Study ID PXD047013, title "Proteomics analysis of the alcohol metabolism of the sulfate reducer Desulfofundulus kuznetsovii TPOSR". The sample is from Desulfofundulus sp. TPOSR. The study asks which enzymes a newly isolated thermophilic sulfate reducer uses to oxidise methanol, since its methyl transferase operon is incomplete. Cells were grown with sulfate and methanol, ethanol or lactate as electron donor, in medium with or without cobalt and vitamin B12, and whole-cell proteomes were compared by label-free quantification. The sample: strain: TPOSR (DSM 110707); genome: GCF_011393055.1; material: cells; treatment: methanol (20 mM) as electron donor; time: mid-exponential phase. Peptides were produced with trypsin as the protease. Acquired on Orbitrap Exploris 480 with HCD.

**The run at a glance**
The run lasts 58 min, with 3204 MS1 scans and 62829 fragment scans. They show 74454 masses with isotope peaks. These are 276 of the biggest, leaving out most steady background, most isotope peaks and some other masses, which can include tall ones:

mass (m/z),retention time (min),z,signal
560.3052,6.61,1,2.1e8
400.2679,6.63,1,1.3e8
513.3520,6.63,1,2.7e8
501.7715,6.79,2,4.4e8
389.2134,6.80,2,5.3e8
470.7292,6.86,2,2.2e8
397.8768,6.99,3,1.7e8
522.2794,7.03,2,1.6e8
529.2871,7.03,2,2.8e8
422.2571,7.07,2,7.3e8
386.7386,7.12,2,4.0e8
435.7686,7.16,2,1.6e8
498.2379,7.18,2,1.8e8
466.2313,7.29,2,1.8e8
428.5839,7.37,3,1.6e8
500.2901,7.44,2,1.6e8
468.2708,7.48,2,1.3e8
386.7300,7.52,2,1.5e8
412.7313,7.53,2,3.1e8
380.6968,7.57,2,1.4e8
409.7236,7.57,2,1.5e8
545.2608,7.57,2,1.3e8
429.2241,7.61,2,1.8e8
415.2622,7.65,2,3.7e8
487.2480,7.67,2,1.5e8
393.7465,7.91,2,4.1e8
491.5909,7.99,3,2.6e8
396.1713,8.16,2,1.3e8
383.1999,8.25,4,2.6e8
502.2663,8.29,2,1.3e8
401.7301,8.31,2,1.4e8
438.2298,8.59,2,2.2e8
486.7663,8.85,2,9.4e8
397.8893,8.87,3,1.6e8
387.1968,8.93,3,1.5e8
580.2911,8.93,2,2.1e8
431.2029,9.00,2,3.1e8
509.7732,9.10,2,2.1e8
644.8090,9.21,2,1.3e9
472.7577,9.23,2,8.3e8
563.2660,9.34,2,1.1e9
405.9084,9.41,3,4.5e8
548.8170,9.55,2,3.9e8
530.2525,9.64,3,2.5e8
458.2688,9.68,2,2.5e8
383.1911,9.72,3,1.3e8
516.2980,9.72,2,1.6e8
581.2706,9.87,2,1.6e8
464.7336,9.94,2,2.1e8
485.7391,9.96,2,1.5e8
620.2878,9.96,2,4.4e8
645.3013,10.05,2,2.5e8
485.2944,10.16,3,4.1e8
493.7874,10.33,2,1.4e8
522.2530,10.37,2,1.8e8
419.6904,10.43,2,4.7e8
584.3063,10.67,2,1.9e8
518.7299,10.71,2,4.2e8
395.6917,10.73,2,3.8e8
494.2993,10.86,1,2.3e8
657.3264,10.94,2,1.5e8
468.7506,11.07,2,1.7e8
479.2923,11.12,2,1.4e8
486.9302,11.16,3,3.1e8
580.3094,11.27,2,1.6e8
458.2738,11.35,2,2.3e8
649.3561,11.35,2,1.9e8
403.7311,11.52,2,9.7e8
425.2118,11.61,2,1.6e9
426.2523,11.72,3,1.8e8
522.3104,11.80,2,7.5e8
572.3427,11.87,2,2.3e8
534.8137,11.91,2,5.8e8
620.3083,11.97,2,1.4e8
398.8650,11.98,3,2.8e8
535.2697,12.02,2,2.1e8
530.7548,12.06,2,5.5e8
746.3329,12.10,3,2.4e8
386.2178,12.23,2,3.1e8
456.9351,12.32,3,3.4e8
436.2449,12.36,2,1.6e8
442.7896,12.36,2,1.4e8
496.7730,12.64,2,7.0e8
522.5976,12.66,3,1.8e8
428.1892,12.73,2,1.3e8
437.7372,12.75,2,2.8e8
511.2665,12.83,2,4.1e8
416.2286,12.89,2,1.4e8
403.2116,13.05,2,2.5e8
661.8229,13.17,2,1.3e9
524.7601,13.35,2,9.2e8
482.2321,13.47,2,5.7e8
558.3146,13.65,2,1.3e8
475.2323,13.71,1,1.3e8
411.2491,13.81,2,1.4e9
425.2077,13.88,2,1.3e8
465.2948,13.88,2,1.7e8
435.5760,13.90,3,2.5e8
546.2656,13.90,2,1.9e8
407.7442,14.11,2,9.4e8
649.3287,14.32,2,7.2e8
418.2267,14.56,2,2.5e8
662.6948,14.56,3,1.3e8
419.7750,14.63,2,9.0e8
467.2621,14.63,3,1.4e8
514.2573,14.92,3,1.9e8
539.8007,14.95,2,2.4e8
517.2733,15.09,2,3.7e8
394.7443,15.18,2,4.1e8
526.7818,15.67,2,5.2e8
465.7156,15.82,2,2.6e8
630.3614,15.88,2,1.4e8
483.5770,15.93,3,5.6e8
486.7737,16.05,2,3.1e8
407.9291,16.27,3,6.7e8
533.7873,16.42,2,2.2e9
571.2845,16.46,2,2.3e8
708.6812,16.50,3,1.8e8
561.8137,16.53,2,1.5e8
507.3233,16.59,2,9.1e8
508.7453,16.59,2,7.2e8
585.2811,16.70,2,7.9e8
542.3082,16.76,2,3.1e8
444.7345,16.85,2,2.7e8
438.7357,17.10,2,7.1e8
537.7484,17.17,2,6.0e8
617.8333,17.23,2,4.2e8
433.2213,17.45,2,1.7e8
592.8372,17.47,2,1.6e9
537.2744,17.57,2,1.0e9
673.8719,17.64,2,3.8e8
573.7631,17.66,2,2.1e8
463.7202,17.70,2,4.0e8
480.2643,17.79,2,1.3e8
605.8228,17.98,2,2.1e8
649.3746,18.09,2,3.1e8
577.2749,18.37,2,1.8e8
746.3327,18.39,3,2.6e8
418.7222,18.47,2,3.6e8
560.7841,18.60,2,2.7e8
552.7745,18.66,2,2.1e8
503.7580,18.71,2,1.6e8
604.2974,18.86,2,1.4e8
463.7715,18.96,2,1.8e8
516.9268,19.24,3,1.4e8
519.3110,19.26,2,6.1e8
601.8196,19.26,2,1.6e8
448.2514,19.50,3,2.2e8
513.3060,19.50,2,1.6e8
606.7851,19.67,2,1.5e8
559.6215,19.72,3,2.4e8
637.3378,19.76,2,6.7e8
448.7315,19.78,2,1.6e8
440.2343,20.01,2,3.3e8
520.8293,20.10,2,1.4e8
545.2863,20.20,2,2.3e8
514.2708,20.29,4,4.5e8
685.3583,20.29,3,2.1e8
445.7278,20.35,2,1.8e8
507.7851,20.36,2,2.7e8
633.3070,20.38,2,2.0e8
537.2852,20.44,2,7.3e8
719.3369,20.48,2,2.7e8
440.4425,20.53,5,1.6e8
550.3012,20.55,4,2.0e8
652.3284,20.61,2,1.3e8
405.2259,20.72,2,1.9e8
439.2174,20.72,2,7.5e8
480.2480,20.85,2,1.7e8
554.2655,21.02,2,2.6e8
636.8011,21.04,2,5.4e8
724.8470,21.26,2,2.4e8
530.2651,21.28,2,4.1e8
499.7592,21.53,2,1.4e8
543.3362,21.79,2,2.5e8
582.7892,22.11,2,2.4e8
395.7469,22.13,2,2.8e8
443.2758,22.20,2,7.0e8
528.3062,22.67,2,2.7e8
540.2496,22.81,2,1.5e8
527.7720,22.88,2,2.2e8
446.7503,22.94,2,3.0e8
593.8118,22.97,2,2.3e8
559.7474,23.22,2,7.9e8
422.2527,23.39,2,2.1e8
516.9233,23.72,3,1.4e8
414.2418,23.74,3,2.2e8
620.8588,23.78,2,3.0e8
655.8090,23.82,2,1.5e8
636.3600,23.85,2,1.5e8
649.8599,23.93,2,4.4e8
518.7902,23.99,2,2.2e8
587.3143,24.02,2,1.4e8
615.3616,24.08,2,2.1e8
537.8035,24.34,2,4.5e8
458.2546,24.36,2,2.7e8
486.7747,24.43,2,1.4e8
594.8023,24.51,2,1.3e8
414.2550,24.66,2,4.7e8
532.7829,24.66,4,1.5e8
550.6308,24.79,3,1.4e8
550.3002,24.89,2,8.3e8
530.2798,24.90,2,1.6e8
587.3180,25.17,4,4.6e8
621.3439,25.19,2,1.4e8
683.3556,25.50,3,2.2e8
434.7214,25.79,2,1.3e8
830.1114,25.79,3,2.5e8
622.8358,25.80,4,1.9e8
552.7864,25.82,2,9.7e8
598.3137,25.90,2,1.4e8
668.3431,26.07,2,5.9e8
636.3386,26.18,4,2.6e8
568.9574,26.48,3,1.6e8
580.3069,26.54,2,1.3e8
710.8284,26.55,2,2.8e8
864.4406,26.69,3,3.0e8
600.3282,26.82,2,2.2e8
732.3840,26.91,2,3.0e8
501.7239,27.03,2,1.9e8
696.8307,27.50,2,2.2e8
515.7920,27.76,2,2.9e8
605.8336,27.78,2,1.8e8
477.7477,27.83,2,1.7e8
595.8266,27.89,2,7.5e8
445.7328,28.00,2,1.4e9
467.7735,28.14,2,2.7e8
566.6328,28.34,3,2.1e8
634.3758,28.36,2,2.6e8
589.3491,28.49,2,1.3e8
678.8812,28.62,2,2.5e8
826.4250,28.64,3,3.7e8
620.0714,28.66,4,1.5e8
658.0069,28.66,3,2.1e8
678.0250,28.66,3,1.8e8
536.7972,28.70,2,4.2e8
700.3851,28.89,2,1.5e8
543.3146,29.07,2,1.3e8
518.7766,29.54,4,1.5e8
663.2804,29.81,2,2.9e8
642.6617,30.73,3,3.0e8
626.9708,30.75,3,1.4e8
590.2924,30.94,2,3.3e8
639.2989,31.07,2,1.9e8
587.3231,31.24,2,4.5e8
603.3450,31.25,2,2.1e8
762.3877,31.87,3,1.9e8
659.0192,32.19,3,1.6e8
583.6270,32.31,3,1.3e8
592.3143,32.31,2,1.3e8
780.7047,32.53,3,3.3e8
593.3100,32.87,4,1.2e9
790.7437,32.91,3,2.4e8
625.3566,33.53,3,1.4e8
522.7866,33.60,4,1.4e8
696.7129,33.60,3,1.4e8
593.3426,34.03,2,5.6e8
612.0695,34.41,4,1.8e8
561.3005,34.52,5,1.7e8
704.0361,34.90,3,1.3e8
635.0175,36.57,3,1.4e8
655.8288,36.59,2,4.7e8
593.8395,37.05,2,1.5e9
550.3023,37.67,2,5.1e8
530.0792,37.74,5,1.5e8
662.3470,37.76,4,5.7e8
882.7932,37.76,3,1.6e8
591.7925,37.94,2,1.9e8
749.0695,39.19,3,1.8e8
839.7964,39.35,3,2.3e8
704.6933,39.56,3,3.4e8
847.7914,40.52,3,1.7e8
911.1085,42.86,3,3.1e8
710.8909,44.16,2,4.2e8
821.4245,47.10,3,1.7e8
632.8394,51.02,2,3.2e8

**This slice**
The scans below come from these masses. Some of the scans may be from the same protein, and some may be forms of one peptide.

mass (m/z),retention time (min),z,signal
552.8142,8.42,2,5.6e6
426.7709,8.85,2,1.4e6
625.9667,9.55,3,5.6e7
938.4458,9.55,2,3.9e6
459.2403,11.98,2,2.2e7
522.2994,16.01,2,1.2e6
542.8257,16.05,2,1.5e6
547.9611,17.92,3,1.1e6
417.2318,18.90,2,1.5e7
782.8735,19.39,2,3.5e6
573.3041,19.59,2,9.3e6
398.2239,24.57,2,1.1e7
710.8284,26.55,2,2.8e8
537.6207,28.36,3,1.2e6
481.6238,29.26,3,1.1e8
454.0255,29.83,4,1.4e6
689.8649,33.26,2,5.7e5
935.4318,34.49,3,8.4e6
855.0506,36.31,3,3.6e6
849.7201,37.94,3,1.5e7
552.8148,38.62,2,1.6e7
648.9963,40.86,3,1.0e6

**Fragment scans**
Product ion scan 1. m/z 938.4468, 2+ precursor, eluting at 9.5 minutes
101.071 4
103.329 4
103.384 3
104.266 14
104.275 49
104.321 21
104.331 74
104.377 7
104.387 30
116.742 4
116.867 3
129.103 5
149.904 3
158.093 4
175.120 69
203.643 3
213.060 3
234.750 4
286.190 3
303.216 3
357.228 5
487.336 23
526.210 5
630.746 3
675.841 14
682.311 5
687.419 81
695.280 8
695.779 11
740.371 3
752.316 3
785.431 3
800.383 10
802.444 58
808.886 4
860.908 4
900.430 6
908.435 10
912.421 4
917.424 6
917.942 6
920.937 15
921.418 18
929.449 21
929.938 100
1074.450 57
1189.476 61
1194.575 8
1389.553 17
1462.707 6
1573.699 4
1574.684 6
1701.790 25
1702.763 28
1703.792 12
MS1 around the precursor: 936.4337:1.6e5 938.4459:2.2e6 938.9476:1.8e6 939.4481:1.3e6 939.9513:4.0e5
Shortlist: {"MQHERNYDDAELAKR": "99%"}
Fragment matches: p-NH3++ at 929.94; y6 at 687.42; y1 at 175.12; b9 at 1189.48; y7 at 802.44; b8 at 1074.45; b14 at 1701.79; y4 at 487.34; p-H2O++ at 929.45; b11 at 1389.55; y11++ at 675.84; b11++ M+1 at 695.78; y13-NH3++ at 800.38; b11++ at 695.28; y10 at 1194.58; y8-NH3 at 900.43; y12-NH3 at 1462.71; b4 at 526.21; y3-NH3 at 357.23; b5 at 682.31; y1-NH3 at 158.09; Imm-Q at 101.07; b13 at 1573.70; y13++ at 808.89; y12++ at 740.37; y2-NH3 at 286.19; y2 at 303.22

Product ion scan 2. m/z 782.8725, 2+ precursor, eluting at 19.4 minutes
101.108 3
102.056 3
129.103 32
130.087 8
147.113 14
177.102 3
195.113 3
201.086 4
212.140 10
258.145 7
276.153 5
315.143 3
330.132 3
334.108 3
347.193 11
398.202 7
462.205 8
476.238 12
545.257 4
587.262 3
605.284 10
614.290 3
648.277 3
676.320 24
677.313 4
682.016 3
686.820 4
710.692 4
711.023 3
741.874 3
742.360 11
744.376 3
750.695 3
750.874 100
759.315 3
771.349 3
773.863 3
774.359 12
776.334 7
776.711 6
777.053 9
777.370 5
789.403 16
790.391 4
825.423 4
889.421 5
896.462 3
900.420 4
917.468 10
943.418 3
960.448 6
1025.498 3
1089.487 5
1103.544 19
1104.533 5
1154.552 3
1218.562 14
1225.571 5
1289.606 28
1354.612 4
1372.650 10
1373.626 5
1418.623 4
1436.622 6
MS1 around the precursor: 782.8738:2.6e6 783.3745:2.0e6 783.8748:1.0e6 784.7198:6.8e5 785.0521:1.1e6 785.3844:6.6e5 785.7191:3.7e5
Shortlist: {"KM(ox)ADWQIAEEAEK": "99%"}
Fragment matches: p-CH4SO++ at 750.87; y1-H2O at 129.10; b11 at 1289.61; y6 at 676.32; y9 at 1103.54; y7 at 789.40; b10 at 1218.56; y1 at 147.11; p-NH3++ at 774.36; y4 at 476.24; y3 at 347.19; y12-CH4SO at 1372.65; b2-CH4SO at 212.14; y8 at 917.47; y5 at 605.28; y1-NH3 at 130.09; b4 at 462.21; b4-CH4SO at 398.20; y2-H2O at 258.15; b6 at 776.33; y12 at 1436.62; b8 at 960.45; b9 at 1089.49; y2 at 276.15; b7 at 889.42; y8-NH3 at 900.42; b9++ at 545.26; internal AE at 201.09; b12 at 1418.62; b7-CH4SO at 825.42; b10-CH4SO at 1154.55; Imm-E at 102.06; a1 at 101.11; internal AEE at 330.13; p-H2O++ at 773.86; internal M(ox)AD at 334.11; b5 at 648.28; y5-H2O at 587.26; b8-NH3 at 943.42; internal WQ at 315.14; b8-CH4SO at 896.46; b6-NH3 at 759.32

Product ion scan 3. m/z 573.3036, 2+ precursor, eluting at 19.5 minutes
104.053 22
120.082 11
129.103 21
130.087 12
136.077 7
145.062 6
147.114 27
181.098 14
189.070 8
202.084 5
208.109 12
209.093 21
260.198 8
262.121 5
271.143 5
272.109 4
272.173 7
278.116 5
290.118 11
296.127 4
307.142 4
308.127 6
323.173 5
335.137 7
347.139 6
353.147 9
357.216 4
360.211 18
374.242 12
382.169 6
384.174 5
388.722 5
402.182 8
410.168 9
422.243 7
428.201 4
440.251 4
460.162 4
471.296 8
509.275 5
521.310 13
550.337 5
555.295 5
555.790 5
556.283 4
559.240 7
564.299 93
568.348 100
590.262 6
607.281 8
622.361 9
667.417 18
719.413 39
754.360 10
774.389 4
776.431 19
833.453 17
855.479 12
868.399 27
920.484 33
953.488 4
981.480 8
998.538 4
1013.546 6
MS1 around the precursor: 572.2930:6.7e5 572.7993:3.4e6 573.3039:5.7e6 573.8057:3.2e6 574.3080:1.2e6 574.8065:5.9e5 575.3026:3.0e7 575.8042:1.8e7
Shortlist: {"QPSGGPTFNIK": "99%"}
Fragment matches: p-H2O++ at 564.30; y6 at 719.41; y9 at 920.48; y1 at 147.11; b9-H2O at 868.40; y1-H2O at 129.10; b2-NH3 at 209.09; y7 at 776.43; y6++ at 360.21; y8 at 833.45; y4 at 521.31; y1-NH3 at 130.09; y3 at 374.24; b2-H2O at 208.11; Imm-F at 120.08; b8-H2O at 754.36; b5-NH3 at 410.17; b4-NH3 at 353.15; y5 at 622.36; b10-H2O at 981.48; y2 at 260.20; b7-H2O at 607.28; internal SG at 145.06; internal SGG at 202.08; internal FN at 262.12; y10++ at 509.28; y7++ at 388.72; b3-NH3 at 296.13; y3-NH3 at 357.22
Probably co-isolated: MGTGMVPPQVK/2 at m/z 572.80, with b2 at 189.07; b3 at 290.12; b4 at 347.14; y4 at 471.30; y5 at 568.35; y6 at 667.42; y8 at 855.48; y10 at 1013.55

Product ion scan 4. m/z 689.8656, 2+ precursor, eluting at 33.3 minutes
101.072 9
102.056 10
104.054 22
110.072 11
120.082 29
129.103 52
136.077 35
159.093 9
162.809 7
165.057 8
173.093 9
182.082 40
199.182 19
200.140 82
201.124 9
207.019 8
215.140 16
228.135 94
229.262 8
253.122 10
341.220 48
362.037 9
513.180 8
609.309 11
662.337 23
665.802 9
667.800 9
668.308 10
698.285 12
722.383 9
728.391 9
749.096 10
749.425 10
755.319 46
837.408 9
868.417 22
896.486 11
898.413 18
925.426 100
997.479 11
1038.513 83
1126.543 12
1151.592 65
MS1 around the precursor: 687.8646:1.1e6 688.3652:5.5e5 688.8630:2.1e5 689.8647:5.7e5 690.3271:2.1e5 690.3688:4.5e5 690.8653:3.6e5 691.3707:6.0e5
Shortlist: {"NIIIGIGGRMDGY": "99%"}
Fragment matches: y9 at 925.43; b2 at 228.14; y10 at 1038.51; a2 at 200.14; y11 at 1151.59; b3 at 341.22; y7 at 755.32; y1 at 182.08; Imm-Y at 136.08; Imm-M at 104.05

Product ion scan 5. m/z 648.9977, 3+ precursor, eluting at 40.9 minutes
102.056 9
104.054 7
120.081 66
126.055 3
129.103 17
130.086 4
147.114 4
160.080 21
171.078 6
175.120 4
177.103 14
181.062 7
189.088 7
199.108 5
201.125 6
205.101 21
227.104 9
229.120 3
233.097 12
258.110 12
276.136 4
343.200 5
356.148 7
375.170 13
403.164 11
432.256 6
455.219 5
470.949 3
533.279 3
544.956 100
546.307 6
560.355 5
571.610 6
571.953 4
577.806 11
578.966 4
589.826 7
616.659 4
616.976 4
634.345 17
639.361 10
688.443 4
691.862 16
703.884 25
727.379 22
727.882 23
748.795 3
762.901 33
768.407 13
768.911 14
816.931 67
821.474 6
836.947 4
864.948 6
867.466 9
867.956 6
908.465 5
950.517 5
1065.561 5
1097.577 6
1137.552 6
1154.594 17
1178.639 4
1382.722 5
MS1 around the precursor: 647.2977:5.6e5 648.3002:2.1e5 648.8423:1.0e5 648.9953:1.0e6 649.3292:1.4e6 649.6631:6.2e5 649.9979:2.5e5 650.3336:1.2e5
Shortlist: {"ESGFAADIGFEKFWNVK": "90%"}
Fragment matches: Imm-F at 120.08; y13++ at 762.90; y12++ M+1 at 727.88; y12++ at 727.38; y1-H2O at 129.10; y10++ at 634.35; y9 at 1154.59; y11++ at 691.86; internal AAD at 258.11; b4-H2O at 403.16; y9++ at 577.81; a1 at 102.06; a2 at 189.09; y15++ at 864.95; y8 at 1097.58; y6 at 821.47; y4 at 546.31; y3-NH3 at 343.20; y11 at 1382.72; y7 at 950.52; y16++ at 908.47; y1 at 147.11; y1-NH3 at 130.09; internal GFA at 276.14

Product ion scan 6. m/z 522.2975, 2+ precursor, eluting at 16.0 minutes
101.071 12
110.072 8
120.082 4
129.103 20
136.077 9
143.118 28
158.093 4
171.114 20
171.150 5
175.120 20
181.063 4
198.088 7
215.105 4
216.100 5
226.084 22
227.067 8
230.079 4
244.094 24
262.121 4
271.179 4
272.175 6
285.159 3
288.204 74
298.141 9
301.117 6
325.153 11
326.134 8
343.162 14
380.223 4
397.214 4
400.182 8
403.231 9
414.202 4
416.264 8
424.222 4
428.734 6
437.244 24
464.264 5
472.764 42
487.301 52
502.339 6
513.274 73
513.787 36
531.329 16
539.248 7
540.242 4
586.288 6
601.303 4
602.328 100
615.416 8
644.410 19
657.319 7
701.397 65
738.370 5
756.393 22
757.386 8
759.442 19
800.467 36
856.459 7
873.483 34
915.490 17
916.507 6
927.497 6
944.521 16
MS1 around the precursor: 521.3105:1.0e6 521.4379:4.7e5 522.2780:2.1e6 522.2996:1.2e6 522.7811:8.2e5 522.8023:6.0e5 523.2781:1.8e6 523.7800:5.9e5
Shortlist: {"VANDLKDLR": "99%"}
Fragment matches: y2 at 288.20; b5 at 513.27; y8++ at 472.76; p-NH3++ at 513.79; y7 at 873.48; a2 at 143.12; y7++ at 437.24; b7 at 756.39; b2 at 171.11; y1 at 175.12; y5 at 644.41; y6 at 759.44; y8 at 944.52; y4 at 531.33; internal NDL at 343.16; y3 at 403.23; b4 at 400.18; y7-NH3 at 856.46; internal AND at 301.12; y8-NH3 at 927.50; y7-NH3++ at 428.73; y6++ at 380.22; internal ND at 230.08; y2-NH3 at 271.18; y1-NH3 at 158.09; internal ANDL at 414.20; b3 at 285.16

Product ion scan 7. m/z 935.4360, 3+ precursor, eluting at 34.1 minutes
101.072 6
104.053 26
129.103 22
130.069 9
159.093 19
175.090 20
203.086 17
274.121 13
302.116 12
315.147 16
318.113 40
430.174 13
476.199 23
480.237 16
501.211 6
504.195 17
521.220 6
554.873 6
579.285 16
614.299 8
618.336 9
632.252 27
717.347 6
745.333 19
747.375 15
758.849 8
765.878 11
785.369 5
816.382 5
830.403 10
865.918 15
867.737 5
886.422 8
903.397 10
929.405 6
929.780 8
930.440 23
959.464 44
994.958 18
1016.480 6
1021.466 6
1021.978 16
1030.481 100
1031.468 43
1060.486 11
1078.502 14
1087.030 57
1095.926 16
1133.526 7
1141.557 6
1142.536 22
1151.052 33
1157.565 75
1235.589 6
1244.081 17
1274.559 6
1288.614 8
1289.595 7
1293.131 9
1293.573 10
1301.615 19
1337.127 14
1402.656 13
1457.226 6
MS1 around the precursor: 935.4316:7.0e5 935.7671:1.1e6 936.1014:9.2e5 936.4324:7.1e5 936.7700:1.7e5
Shortlist: {"MADWQIAEEAEKNMPTP(ox)GEWRE(me)R": "65%", "MADWQIAEEAEKNMPTPGEW(ox)RE(me)R": "25%"}
The peaks do not settle the modification site.
Fragment matches, taking the likeliest candidate: y17++ at 1030.48; y9 at 1157.57; y18++ at 1087.03; y7 at 959.46; b3 at 318.11; y19++ at 1151.05; b5 at 632.25; Imm-M at 104.05; a4 at 476.20; y15++ at 930.44; y19-NH3++ at 1142.54; a2 at 175.09; Imm-W at 159.09; y21++ at 1301.62; b6 at 745.33; y16++ at 994.96; b21++ at 1244.08; b2 at 203.09; b4 at 504.20; y7++ at 480.24; y17-NH3++ at 1021.98; y9++ at 579.29; internal WQ at 315.15; y14++ at 865.92; y18-NH3++ at 1078.50; y22++ at 1337.13; internal DWQ at 430.17; internal DW-CO at 274.12; b12 at 1402.66; internal DW at 302.12; y12++ at 765.88; y13++ at 830.40; y10 at 1288.61; b13++ at 758.85; y20-NH3++ at 1235.59; Imm-Q at 101.07; internal ADWQ at 501.21; y17-H2O++ at 1021.47; b11 at 1274.56; b7 at 816.38

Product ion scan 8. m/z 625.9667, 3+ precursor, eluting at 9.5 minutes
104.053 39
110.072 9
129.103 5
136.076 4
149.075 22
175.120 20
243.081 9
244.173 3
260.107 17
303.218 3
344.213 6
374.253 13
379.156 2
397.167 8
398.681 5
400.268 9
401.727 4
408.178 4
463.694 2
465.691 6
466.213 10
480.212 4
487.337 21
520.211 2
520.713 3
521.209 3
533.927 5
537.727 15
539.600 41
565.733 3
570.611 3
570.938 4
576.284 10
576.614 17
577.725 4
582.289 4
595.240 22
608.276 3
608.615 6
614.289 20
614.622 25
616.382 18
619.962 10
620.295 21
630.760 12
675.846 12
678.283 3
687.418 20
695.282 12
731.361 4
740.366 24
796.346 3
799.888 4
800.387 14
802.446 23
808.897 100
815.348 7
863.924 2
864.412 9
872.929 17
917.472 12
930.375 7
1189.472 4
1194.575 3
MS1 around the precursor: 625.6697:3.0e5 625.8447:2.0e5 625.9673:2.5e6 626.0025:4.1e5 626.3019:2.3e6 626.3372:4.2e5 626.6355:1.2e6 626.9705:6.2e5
The same neutral mass as scan 1, at another charge and at about the same time. Recurring here: that scan's y2, y4, y6, y7, y10, y11++, y12++ and y13++.
Shortlist: {"MQHERNYDDAELAKR": "99%"}
Fragment matches: y13++ at 808.90; y13+++ at 539.60; Imm-M at 104.05; y12++ at 740.37; y7 at 802.45; b9++ at 595.24; p-NH3+++ at 620.30; y4 at 487.34; y1 at 175.12; y6 at 687.42; y5 at 616.38; y14++ at 872.93; b2 at 260.11; b8++ at 537.73; y13-NH3++ at 800.39; y3 at 374.25; y8 at 917.47; b11++ at 695.28; b10++ at 630.76; y11++ at 675.85; p-H2O+++ at 619.96; Imm-H at 110.07; y14-NH3++ at 864.41; b2-NH3 at 243.08; b3 at 397.17; y6++ at 344.21; b6++ at 398.68; y13-H2O++ at 799.89; y7++ at 401.73; b9 at 1189.47; y14+++ at 582.29; b7++ at 480.21; y12-H2O++ at 731.36; Imm-Y at 136.08; y4++ at 244.17; y2 at 303.22; y10 at 1194.58; b3-H2O at 379.16; y14-H2O++ at 863.92

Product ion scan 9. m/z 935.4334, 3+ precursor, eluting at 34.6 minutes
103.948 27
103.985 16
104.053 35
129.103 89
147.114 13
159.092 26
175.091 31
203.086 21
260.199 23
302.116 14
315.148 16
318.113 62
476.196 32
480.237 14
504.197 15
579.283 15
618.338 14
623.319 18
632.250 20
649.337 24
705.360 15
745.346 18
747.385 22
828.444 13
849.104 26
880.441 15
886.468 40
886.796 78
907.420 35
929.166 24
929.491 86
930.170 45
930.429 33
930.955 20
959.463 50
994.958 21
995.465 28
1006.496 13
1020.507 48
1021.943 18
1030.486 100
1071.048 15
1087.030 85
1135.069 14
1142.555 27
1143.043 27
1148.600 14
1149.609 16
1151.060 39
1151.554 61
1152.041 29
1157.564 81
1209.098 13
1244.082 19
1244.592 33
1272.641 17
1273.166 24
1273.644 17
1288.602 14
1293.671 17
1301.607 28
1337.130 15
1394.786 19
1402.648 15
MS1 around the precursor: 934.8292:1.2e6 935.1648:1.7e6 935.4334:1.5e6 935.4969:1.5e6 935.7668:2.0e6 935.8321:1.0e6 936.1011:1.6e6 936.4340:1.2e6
Shortlist: {"MADWQIAEEAEKNMPTP(ox)GEWRE(me)R": "55%", "MADWQIAEEAEKNMPTPGEW(ox)RE(me)R": "20%"}
The peaks do not settle the modification site.
Fragment matches, taking the likeliest candidate: y17++ at 1030.49; y18++ at 1087.03; y9 at 1157.56; b3 at 318.11; y19++ M+1 at 1151.55; y7 at 959.46; y19++ at 1151.06; Imm-M at 104.05; y15++ at 930.43; b21++ M+1 at 1244.59; a4 at 476.20; a2 at 175.09; y16++ M+1 at 995.47; y21++ at 1301.61; y19-NH3++ at 1142.56; Imm-W at 159.09; y16++ at 994.96; b2 at 203.09; b5 at 632.25; b21++ at 1244.08; b6 at 745.35; internal WQ at 315.15; b12 at 1402.65; y9++ at 579.28; b4 at 504.20; y22++ at 1337.13; y7++ at 480.24; y10 at 1288.60; internal DW at 302.12

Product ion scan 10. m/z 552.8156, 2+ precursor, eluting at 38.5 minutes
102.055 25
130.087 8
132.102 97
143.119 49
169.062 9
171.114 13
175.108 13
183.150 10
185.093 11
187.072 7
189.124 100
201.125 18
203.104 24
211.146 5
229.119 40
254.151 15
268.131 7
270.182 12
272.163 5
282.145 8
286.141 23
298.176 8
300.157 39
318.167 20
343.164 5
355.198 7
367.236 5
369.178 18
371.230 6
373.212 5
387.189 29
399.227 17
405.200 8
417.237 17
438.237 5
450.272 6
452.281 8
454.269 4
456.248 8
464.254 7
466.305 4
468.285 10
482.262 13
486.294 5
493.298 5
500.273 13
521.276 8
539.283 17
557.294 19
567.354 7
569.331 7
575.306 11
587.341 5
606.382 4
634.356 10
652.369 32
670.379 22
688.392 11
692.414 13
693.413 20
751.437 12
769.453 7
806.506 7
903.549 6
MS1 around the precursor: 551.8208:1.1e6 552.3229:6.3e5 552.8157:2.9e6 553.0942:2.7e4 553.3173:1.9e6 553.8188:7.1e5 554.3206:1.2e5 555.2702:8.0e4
Shortlist: {"TTTTIGLVEGL": "99%"}
Fragment matches: y2 at 189.12; y1 at 132.10; internal VE at 229.12; y3-H2O at 300.16; b4-H2O at 387.19; Imm-E at 102.06; b2 at 203.10; b3-H2O at 286.14; b7-H2O at 670.38; y3 at 318.17; b6-H2O at 557.29; internal VE-CO at 201.13; y4 at 417.24; y4-H2O at 399.23; internal TIG-H2O at 254.15; a2 at 175.11; b5-H2O at 500.27; y2-H2O at 171.11; internal GLV at 270.18; b2-H2O at 185.09; b6 at 575.31; b7 at 688.39; internal EG-H2O at 169.06; b4 at 405.20; y6-H2O at 569.33; internal EG at 187.07; b8-H2O at 769.45; internal TIG at 272.16; internal TTIG at 373.21; y6 at 587.34

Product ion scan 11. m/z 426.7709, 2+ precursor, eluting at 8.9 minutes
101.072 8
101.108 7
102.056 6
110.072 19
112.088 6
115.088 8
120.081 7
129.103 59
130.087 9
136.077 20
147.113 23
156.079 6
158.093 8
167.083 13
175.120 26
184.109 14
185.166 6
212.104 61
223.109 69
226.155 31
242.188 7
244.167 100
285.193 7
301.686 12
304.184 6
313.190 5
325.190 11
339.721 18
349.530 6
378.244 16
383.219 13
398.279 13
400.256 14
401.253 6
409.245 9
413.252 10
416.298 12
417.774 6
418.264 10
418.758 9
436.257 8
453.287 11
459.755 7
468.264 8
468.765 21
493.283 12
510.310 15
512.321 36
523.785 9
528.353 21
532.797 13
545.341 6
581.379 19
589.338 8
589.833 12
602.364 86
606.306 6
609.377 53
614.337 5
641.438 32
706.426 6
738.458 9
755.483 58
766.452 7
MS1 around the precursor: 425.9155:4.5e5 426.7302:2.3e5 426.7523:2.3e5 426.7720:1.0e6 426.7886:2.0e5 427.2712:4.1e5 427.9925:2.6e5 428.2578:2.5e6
Shortlist: {"PNLKGVPK": "99%"}
Fragment matches: y2 at 244.17; b2 at 212.10; y1-H2O at 129.10; y7 at 755.48; b6 at 609.38; y6 at 641.44; y2-H2O at 226.16; y1 at 147.11; y5 at 528.35; a6 at 581.38; y7++ at 378.24; b5 at 510.31; y4 at 400.26; a2 at 184.11; internal LKGV at 398.28; b5-NH3 at 493.28; b3 at 325.19; b4 at 453.29; internal NLKG at 413.25; p-NH3++ at 418.26; y7-NH3 at 738.46; y1-NH3 at 130.09; b4-NH3 at 436.26; internal KGV at 285.19; internal LK at 242.19; Imm-K at 101.11; b7 at 706.43

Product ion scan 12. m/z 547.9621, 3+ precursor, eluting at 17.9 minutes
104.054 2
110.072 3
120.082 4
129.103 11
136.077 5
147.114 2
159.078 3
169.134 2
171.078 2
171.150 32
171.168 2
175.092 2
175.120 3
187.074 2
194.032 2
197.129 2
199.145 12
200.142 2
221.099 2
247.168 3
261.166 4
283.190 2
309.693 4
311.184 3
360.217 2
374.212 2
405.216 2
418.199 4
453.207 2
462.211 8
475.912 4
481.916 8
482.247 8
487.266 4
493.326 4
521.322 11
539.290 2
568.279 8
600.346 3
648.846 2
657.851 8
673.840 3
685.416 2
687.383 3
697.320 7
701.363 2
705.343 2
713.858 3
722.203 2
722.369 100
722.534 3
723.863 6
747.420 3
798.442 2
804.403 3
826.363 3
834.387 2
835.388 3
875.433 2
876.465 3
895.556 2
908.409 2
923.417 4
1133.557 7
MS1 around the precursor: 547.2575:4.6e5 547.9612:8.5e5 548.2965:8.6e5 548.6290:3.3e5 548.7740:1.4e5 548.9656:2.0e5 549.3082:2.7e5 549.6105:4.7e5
Shortlist: {"VVPGRPIPEEYTRE": "99%"}
Fragment matches: y12++ at 722.37; a2 at 171.15; b2 at 199.15; internal PGRPI at 521.32; y4 at 568.28; y12+++ M+1 at 482.25; y12+++ at 481.92; y7++ at 462.21; y5 at 697.32; y9 at 1133.56; Imm-Y at 136.08; y7 at 923.42; internal PGR at 311.18; y6 at 826.36; y12-NH3++ at 713.86; y11++ at 673.84; internal VP-CO at 169.13; y7-H2O++ at 453.21; internal VP at 197.13; y3 at 405.22

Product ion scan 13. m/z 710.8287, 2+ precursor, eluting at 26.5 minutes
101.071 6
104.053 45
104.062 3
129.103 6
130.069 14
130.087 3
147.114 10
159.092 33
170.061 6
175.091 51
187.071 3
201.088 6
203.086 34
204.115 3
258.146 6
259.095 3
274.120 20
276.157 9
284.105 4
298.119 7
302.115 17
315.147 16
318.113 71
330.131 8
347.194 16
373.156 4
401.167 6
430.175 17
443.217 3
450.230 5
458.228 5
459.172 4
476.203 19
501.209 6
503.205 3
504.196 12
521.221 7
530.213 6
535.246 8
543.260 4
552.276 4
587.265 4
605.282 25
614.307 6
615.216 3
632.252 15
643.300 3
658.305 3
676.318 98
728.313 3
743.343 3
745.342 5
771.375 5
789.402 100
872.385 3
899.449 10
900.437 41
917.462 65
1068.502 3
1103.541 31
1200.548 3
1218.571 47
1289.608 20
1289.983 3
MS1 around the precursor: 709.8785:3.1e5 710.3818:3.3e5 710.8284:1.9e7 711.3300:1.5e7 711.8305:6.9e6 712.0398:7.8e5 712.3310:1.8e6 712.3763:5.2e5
Against scan 2, this peptide measures about 144.09 Da lighter. The peaks in common include scan 2's y1, y2, y3, y5, y6, y7, y8 and y9. Shifted by that mass: scan 2's b4 to 318.11 (b3 here), b5 to 504.20 (b4 here), b6 to 632.25 (b5 here), b7 to 745.34 (b6 here).
Shortlist: {"MADWQIAEEAEK": "99%"}
Fragment matches: y7 at 789.40; y6 at 676.32; b3 at 318.11; y8 at 917.46; a2 at 175.09; y10 at 1218.57; Imm-M at 104.05; y8-NH3 at 900.44; b2 at 203.09; Imm-W at 159.09; y9 at 1103.54; y5 at 605.28; y11 at 1289.61; internal DW-CO at 274.12; internal DWQ at 430.18; internal DW at 302.12; internal WQ at 315.15; y3 at 347.19; b5 at 632.25; b4 at 504.20; y1 at 147.11; y8-H2O at 899.45; y2 at 276.16; internal AEE at 330.13; y1-H2O at 129.10; internal ADWQ at 501.21; Imm-Q at 101.07; internal AE at 201.09; internal AEEA at 401.17; y2-H2O at 258.15; y4-H2O at 458.23; y8-H2O++ at 450.23; b6 at 745.34; internal DWQI at 543.26; y5-H2O at 587.27; internal EEAE at 459.17; y9++ at 552.28; y1-NH3 at 130.09; y6-H2O at 658.31; b6-NH3 at 728.31; internal EE at 259.10; internal IAEE at 443.22; internal AD at 187.07

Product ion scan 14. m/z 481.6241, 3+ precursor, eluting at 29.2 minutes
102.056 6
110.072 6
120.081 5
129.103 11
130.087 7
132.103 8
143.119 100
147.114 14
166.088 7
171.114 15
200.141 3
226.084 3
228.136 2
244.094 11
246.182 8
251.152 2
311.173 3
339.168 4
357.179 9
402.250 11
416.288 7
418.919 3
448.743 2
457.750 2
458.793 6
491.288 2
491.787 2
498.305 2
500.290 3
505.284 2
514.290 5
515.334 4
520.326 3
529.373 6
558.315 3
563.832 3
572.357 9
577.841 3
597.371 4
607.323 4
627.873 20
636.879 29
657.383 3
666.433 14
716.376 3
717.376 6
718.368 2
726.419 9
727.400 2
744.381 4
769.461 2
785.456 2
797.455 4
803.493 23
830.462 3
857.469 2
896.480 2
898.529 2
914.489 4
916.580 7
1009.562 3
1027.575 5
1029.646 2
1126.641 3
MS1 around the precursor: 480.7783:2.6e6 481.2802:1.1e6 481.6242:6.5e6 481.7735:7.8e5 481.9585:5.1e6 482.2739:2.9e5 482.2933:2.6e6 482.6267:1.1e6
Shortlist: {"GIENLIHHIGIVK": "99%"}
Fragment matches: a2 at 143.12; y11++ at 636.88; y7 at 803.49; y11-H2O++ at 627.87; b2 at 171.11; y6 at 666.43; y1 at 147.11; internal EN at 244.09; y7++ at 402.25; y1-H2O at 129.10; internal IEN at 357.18; y10++ at 572.36; y2 at 246.18; y8 at 916.58; y4 at 416.29; y1-NH3 at 130.09; Imm-E at 102.06; y8++ at 458.79; y5 at 529.37; Imm-H at 110.07; b9++ at 514.29; b9 at 1027.58; y9++ at 515.33; internal IEN-H2O at 339.17; b8 at 914.49; b9-H2O at 1009.56; internal NL-CO at 200.14; internal EN-H2O at 226.08; b8++ at 457.75; internal NL at 228.14; b8-H2O++ at 448.74; b9-H2O++ at 505.28; b8-H2O at 896.48; internal IH at 251.15

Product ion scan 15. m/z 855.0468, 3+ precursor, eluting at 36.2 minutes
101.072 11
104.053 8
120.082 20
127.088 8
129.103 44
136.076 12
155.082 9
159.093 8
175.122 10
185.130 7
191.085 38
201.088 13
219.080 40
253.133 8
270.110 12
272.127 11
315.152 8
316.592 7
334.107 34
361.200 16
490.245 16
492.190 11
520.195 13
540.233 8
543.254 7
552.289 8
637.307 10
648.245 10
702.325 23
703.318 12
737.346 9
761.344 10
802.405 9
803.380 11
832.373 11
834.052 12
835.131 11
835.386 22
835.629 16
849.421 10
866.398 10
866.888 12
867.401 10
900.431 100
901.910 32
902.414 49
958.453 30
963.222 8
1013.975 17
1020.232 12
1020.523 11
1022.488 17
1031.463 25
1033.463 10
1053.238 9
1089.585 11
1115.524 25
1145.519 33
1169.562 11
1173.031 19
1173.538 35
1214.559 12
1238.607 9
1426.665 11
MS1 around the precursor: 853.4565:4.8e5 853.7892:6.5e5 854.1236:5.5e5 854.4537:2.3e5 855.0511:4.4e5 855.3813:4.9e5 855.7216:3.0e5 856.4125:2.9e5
Shortlist: {"M(ox)ADWQIAEEAEK(ac)NM(ox)PTPGEWR": "85%"}
Fragment matches: y15++ M+1 at 902.41; b2 at 219.08; a2 at 191.09; y19++ M+1 at 1173.54; b3 at 334.11; y15++ at 901.91; y16++ at 958.45; y18++ at 1115.52; y19++ at 1173.03; y17-NH3++ at 1013.98; y17++ at 1022.49; y2 at 361.20; y3 at 490.25; b4 at 520.20; b3-CH4SO at 270.11; b7 at 832.37; Imm-Q at 101.07; y1 at 175.12; y10++ at 637.31; b5 at 648.25; b6 at 761.34; y14++ at 866.40; b2-CH4SO at 155.08; y12++ at 737.35; Imm-M at 104.05; Imm-W at 159.09; y9-H2O++ at 543.25

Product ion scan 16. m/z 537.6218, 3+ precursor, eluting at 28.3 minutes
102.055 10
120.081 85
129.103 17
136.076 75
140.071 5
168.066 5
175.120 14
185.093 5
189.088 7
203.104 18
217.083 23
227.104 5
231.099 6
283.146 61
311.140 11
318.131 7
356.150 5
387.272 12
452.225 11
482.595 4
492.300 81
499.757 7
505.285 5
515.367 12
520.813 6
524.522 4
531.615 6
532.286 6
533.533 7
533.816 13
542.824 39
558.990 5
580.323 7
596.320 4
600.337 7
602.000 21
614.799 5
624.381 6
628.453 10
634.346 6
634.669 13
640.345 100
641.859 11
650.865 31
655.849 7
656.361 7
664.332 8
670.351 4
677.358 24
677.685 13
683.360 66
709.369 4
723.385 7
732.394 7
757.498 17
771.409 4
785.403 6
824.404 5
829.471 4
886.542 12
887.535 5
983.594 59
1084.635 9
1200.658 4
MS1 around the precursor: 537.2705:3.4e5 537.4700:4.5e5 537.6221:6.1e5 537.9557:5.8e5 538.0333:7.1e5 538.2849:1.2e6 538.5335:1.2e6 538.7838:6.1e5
Shortlist: {"FYTDTPEEIKLVR": "99%"}
Fragment matches: Imm-F at 120.08; y8++ at 492.30; Imm-Y at 136.08; a2 at 283.15; y8 at 983.59; y9++ at 542.82; y11++ at 650.87; internal TD at 217.08; y6 at 757.50; y1 at 175.12; y9-H2O++ at 533.82; y7 at 886.54; y4 at 515.37; y3 at 387.27; y11-H2O++ at 641.86; b2 at 311.14; Imm-E at 102.06; y5 at 628.45; y9 at 1084.64; internal TDT at 318.13; y12++ at 732.39; y12-H2O++ at 723.39; y10++ at 600.34; internal TD-CO at 189.09; p-H2O+++ at 531.62; internal PE at 227.10; internal PEE at 356.15

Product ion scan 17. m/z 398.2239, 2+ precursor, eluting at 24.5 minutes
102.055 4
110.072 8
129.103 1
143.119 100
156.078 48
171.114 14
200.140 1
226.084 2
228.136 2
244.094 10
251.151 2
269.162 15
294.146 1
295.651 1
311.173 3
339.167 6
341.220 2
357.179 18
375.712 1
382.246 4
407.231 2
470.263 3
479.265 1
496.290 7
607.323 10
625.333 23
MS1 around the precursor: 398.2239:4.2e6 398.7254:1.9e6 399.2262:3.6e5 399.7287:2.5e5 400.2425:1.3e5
Against scan 14, the neutral mass is about 647.42 Da lighter. Recurring here: that scan's b2. Shifted by that mass: scan 14's y7 to 156.08 (y1 here), y8 to 269.16 (y2 here).
Shortlist: {"GIENLIH": "99%"}
Fragment matches: a2 at 143.12; y1 at 156.08; y5 at 625.33; internal IEN at 357.18; y2 at 269.16; b2 at 171.11; internal EN at 244.09; y5-H2O at 607.32; Imm-H at 110.07; y4 at 496.29; internal IEN-H2O at 339.17; Imm-E at 102.06; y3 at 382.25; internal IENL at 470.26; internal NL at 228.14; internal EN-H2O at 226.08; internal NLI at 341.22; y2-H2O at 251.15; internal NL-CO at 200.14; y4-NH3 at 479.27

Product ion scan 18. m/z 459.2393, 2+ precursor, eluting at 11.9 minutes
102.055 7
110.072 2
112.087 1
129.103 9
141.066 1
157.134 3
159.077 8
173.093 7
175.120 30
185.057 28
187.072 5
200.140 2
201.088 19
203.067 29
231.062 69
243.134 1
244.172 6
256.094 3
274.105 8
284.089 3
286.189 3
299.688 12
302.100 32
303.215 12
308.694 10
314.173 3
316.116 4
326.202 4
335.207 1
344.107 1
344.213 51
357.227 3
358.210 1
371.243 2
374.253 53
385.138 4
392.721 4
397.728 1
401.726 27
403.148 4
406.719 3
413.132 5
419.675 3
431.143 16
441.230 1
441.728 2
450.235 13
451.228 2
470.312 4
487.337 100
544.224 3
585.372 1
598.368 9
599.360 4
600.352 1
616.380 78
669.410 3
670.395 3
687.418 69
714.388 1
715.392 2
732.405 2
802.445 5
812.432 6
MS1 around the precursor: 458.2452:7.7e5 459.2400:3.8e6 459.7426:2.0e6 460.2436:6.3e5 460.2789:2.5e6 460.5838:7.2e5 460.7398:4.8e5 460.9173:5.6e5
Compared with scan 8, the neutral mass is about 958.41 Da lighter. Shared peaks include that scan's y3, y4, y4++, y5, y6, y6++, y7 and y7++. Moved by the same mass: scan 8's b9 to 231.06 (b2 here).
Shortlist: {"DDAELAKR": "99%"}
Fragment matches: y4 at 487.34; y5 at 616.38; b2 at 231.06; y6 at 687.42; y3 at 374.25; y6++ at 344.21; b3 at 302.10; y1 at 175.12; a2 at 203.07; y7++ at 401.73; internal AE at 201.09; b4 at 431.14; p-H2O++ at 450.24; y2 at 303.22; y5-H2O++ at 299.69; y5++ at 308.69; y5-H2O at 598.37; a3 at 274.11; internal DA-CO at 159.08; Imm-E at 102.06; internal AE-CO at 173.09; y4++ at 244.17; y7 at 802.45; internal DA at 187.07; b4-H2O at 413.13; internal DAE at 316.12; y4-NH3 at 470.31; a4 at 403.15; y7-H2O++ at 392.72; y5-NH3 at 599.36; y6-NH3 at 670.40; b3-H2O at 284.09; y6-H2O at 669.41; y3-NH3 at 357.23; y2-NH3 at 286.19; internal AEL at 314.17; b5 at 544.22; internal AK at 200.14; y6-H2O++ at 335.21; internal EL at 243.13; Imm-R-NH3 at 112.09

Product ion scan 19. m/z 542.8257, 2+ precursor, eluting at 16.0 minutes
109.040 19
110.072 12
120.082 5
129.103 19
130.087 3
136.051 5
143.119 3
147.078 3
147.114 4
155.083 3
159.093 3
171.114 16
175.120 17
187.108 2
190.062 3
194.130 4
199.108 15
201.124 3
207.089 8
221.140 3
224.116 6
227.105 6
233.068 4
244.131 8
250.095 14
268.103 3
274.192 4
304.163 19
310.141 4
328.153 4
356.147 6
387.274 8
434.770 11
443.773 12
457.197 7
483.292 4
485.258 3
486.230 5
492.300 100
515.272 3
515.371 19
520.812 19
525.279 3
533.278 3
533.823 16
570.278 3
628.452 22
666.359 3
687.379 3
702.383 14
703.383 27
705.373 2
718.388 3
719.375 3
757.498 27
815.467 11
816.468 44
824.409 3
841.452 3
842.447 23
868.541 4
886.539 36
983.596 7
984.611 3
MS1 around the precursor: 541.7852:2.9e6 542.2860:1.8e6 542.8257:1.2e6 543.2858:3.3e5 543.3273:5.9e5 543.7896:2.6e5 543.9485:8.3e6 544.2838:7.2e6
Relative to scan 16, the neutral mass is about 526.21 Da lighter. The peaks in common include scan 16's y1, y3, y4, y5, y6, y7, y8 and y8++.
Shortlist: {"TPEEIKLVR": "99%"}
Fragment matches: y8++ at 492.30; y7 at 886.54; y6 at 757.50; y5 at 628.45; y4 at 515.37; y1 at 175.12; p-H2O++ at 533.82; a2 at 171.11; b2 at 199.11; y7++ at 443.77; y7-H2O++ at 434.77; y3 at 387.27; y8 at 983.60; b4 at 457.20; internal PE at 227.11; internal PEE at 356.15; y7-H2O at 868.54; b3-H2O at 310.14; y8-H2O++ at 483.29; y2 at 274.19; b3 at 328.15; b5 at 570.28

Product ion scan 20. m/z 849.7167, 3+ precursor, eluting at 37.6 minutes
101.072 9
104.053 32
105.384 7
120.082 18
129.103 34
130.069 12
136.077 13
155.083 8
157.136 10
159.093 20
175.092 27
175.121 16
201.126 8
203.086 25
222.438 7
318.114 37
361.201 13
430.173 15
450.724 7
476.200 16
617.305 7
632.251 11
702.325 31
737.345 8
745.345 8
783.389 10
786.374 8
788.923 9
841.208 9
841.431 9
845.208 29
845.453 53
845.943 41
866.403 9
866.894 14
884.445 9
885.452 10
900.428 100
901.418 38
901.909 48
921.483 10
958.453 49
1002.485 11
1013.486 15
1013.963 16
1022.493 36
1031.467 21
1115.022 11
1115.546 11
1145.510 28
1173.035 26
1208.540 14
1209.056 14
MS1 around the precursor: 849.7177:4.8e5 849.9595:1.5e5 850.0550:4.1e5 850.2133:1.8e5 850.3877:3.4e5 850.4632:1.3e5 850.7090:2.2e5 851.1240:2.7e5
Compared with scan 15, the neutral mass is about 15.99 Da lighter. The peaks in common include that scan's y1, y2, y12++, y14++, y15++, y16++, y17++ and y19++. Shifted by that mass: that scan's b2 to 203.09, b3 to 318.11, b5 to 632.25, b6 to 745.35.
Shortlist: {"MADWQIAEEAEK(ac)NM(ox)PTPGEWR": "85%"}
Fragment matches: y16++ at 958.45; y15++ at 901.91; b3 at 318.11; y17++ at 1022.49; Imm-M at 104.05; b10 at 1145.51; a2 at 175.09; y19++ at 1173.04; b2 at 203.09; Imm-W at 159.09; y17-NH3++ at 1013.96; y1 at 175.12; internal DWQ at 430.17; y17-H2O++ at 1013.49; y20++ at 1208.54; y2 at 361.20; b5 at 632.25; y14++ at 866.40; Imm-Q at 101.07; b6 at 745.35; internal PG at 155.08; y12++ at 737.35

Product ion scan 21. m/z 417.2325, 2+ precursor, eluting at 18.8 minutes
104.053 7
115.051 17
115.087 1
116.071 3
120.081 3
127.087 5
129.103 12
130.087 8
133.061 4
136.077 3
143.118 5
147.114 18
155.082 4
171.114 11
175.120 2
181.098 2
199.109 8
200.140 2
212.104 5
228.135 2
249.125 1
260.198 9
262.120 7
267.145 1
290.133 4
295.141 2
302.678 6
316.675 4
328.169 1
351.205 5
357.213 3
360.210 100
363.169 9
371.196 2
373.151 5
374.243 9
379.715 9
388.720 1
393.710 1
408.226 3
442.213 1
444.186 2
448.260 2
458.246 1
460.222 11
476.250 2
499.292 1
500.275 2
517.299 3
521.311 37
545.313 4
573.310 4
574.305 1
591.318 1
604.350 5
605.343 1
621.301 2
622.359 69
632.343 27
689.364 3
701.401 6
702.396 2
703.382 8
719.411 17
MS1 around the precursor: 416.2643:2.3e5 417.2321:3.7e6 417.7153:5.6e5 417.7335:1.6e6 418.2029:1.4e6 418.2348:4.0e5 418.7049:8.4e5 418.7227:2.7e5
Relative to scan 3, the neutral mass is about 312.14 Da lighter. The peaks in common include scan 3's y1, y2, y3, y4, y5, y6, y6++ and y7++.
Shortlist: {"GGPTFNIK": "99%"}
Fragment matches: y6++ at 360.21; y5 at 622.36; y4 at 521.31; y1 at 147.11; b2 at 115.05; y6 at 719.41; y1-H2O at 129.10; internal PT-CO at 171.11; b5 at 460.22; y7-H2O++ at 379.72; y2 at 260.20; y3 at 374.24; internal TFN at 363.17; internal PT at 199.11; y1-NH3 at 130.09; internal FN at 262.12; y6-H2O at 701.40; y5-H2O++ at 302.68; internal GP-CO at 127.09; b3 at 212.10; y5-H2O at 604.35; y6-H2O++ at 351.21; internal PTFNI at 573.31; internal GP at 155.08; Imm-F at 120.08; p-H2O++ at 408.23; y3-NH3 at 357.21; internal PT-H2O at 181.10; internal TFNI at 476.25; internal NI-CO at 200.14; internal NI at 228.14; b4-H2O at 295.14; y7++ at 388.72; b5-H2O at 442.21; internal TF at 249.13

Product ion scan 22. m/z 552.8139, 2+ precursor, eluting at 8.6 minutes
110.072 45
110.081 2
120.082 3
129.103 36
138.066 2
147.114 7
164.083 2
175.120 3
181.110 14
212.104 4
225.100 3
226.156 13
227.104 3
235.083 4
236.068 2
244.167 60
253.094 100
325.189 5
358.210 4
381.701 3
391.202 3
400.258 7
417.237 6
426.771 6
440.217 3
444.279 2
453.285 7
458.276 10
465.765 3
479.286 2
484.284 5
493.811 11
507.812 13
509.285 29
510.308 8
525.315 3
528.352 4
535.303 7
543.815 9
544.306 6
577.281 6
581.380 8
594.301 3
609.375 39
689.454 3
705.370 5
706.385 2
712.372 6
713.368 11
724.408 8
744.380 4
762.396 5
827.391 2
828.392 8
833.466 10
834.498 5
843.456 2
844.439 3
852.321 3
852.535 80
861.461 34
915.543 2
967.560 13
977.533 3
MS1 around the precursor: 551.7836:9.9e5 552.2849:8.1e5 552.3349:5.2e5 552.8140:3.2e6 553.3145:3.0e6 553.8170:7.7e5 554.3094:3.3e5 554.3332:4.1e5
Relative to scan 11, this peptide measures about 252.09 Da heavier. Shared peaks include scan 11's y1, y2, y4 and y5. Moved by the same mass: that scan's b3 to 577.28 (b5 here), b4 to 705.37 (b6 here), b5 to 762.40 (b7 here), b6 to 861.46 (b8 here).
Shortlist: {"HDPNLKGVPK": "99%"}
Fragment matches: b2 at 253.09; y8 at 852.54; y2 at 244.17; Imm-H at 110.07; internal PNLKGV at 609.38; y1-H2O at 129.10; b8 at 861.46; y2-H2O at 226.16; y9 at 967.56; a8 at 833.47; internal PNLKG at 510.31; y1 at 147.11; internal PNLK at 453.29; y4 at 400.26; y8++ at 426.77; p-NH3++ at 544.31; b5 at 577.28; internal PNL at 325.19; b6 at 705.37; b7 at 762.40; y9++ at 484.28; internal PN at 212.10; b2-H2O at 235.08; y5 at 528.35; b7-H2O at 744.38; b7++ at 381.70; a2 at 225.10; b8-NH3 at 844.44; internal DPNL at 440.22; b8-H2O at 843.46

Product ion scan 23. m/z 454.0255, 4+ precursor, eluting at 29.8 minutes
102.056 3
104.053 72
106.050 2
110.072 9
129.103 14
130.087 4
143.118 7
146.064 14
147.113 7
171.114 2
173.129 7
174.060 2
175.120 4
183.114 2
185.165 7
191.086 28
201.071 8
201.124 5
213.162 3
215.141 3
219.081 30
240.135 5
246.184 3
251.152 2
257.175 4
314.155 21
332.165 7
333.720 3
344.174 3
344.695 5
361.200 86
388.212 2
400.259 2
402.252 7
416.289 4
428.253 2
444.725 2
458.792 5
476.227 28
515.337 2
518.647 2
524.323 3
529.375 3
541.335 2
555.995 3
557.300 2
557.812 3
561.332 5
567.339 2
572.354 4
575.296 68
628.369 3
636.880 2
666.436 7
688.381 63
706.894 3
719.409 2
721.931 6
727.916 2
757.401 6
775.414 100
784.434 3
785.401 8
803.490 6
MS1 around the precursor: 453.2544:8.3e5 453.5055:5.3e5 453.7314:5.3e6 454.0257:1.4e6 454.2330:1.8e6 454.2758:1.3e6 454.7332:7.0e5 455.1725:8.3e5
Relative to scan 14, the neutral mass is about 370.22 Da heavier. Recurring here: that scan's y5, y6, y7, y7++, y8++, y9++, y10++ and y11++. Shifted by that mass: that scan's b2 to 541.34 (b5 here).
Shortlist: {"LEKGIENLIHHIGIVK": "90%"}
Fragment matches: y1-H2O at 129.10; Imm-H at 110.07; y1 at 147.11; y7++ at 402.25; y6 at 666.44; y7 at 803.49; y13++ at 721.93; y8++ at 458.79; y10++ at 572.35; y4 at 416.29; y1-NH3 at 130.09; y14+++ at 524.32; Imm-E at 102.06; a2 at 215.14; y11-NH3++ at 628.37; y6++ at 333.72; y2 at 246.18; b7 at 784.43; y5 at 529.38; b5 at 541.34; y15+++ at 567.34; b4 at 428.25; y11++ at 636.88; b13++ at 727.92; y9++ at 515.34; b13-NH3++ at 719.41; a4 at 400.26

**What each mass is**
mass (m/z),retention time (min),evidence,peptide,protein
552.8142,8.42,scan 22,HDPNLKGVPK,a variant or close relative of fhs
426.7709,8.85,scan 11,PNLKGVPK,a variant or close relative of fhs
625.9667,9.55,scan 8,MQHERNYDDAELAKR,fhs
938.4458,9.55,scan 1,MQHERNYDDAELAKR,fhs
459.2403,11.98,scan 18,DDAELAKR,fhs
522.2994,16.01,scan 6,VANDLKDLR,fhs
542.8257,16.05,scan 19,TPEEIKLVR,fhs
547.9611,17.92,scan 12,VVPGRPIPEEYTRE,fhs
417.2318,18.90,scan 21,GGPTFNIK,fhs
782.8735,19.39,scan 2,KM(ox)ADWQIAEEAEK,fhs
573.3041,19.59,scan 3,QPSGGPTFNIK,fhs
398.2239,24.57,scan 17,GIENLIH,fhs
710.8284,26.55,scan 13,MADWQIAEEAEK,fhs
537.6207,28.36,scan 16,FYTDTPEEIKLVR,fhs
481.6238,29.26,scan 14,GIENLIHHIGIVK,fhs
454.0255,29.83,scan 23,LEKGIENLIHHIGIVK,fhs
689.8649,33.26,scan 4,NIIIGIGGRMDGY,fhs
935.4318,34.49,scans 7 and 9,MADWQIAEEAEKNMPTP(ox)GEWRE(me)R (site uncertain),fhs
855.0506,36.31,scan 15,M(ox)ADWQIAEEAEK(ac)NM(ox)PTPGEWR,fhs
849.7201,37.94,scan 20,MADWQIAEEAEK(ac)NM(ox)PTPGEWR,fhs
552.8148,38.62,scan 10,TTTTIGLVEGL,fhs
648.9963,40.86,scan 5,ESGFAADIGFEKFWNVK,fhs

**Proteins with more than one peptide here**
- Scans 1, 2, 3, 4, 5, 6, 7, 8, 10, 11, 12, 13, 14, 15, 16, 17, 18, 19, 20, 21, 22 and 23: 20 peptides of Formate--tetrahydrofolate ligase (fhs, A0A1M6DXT7, Desulfofundulus thermosubterraneus) or of its close relatives. Scan 9 may belong here too.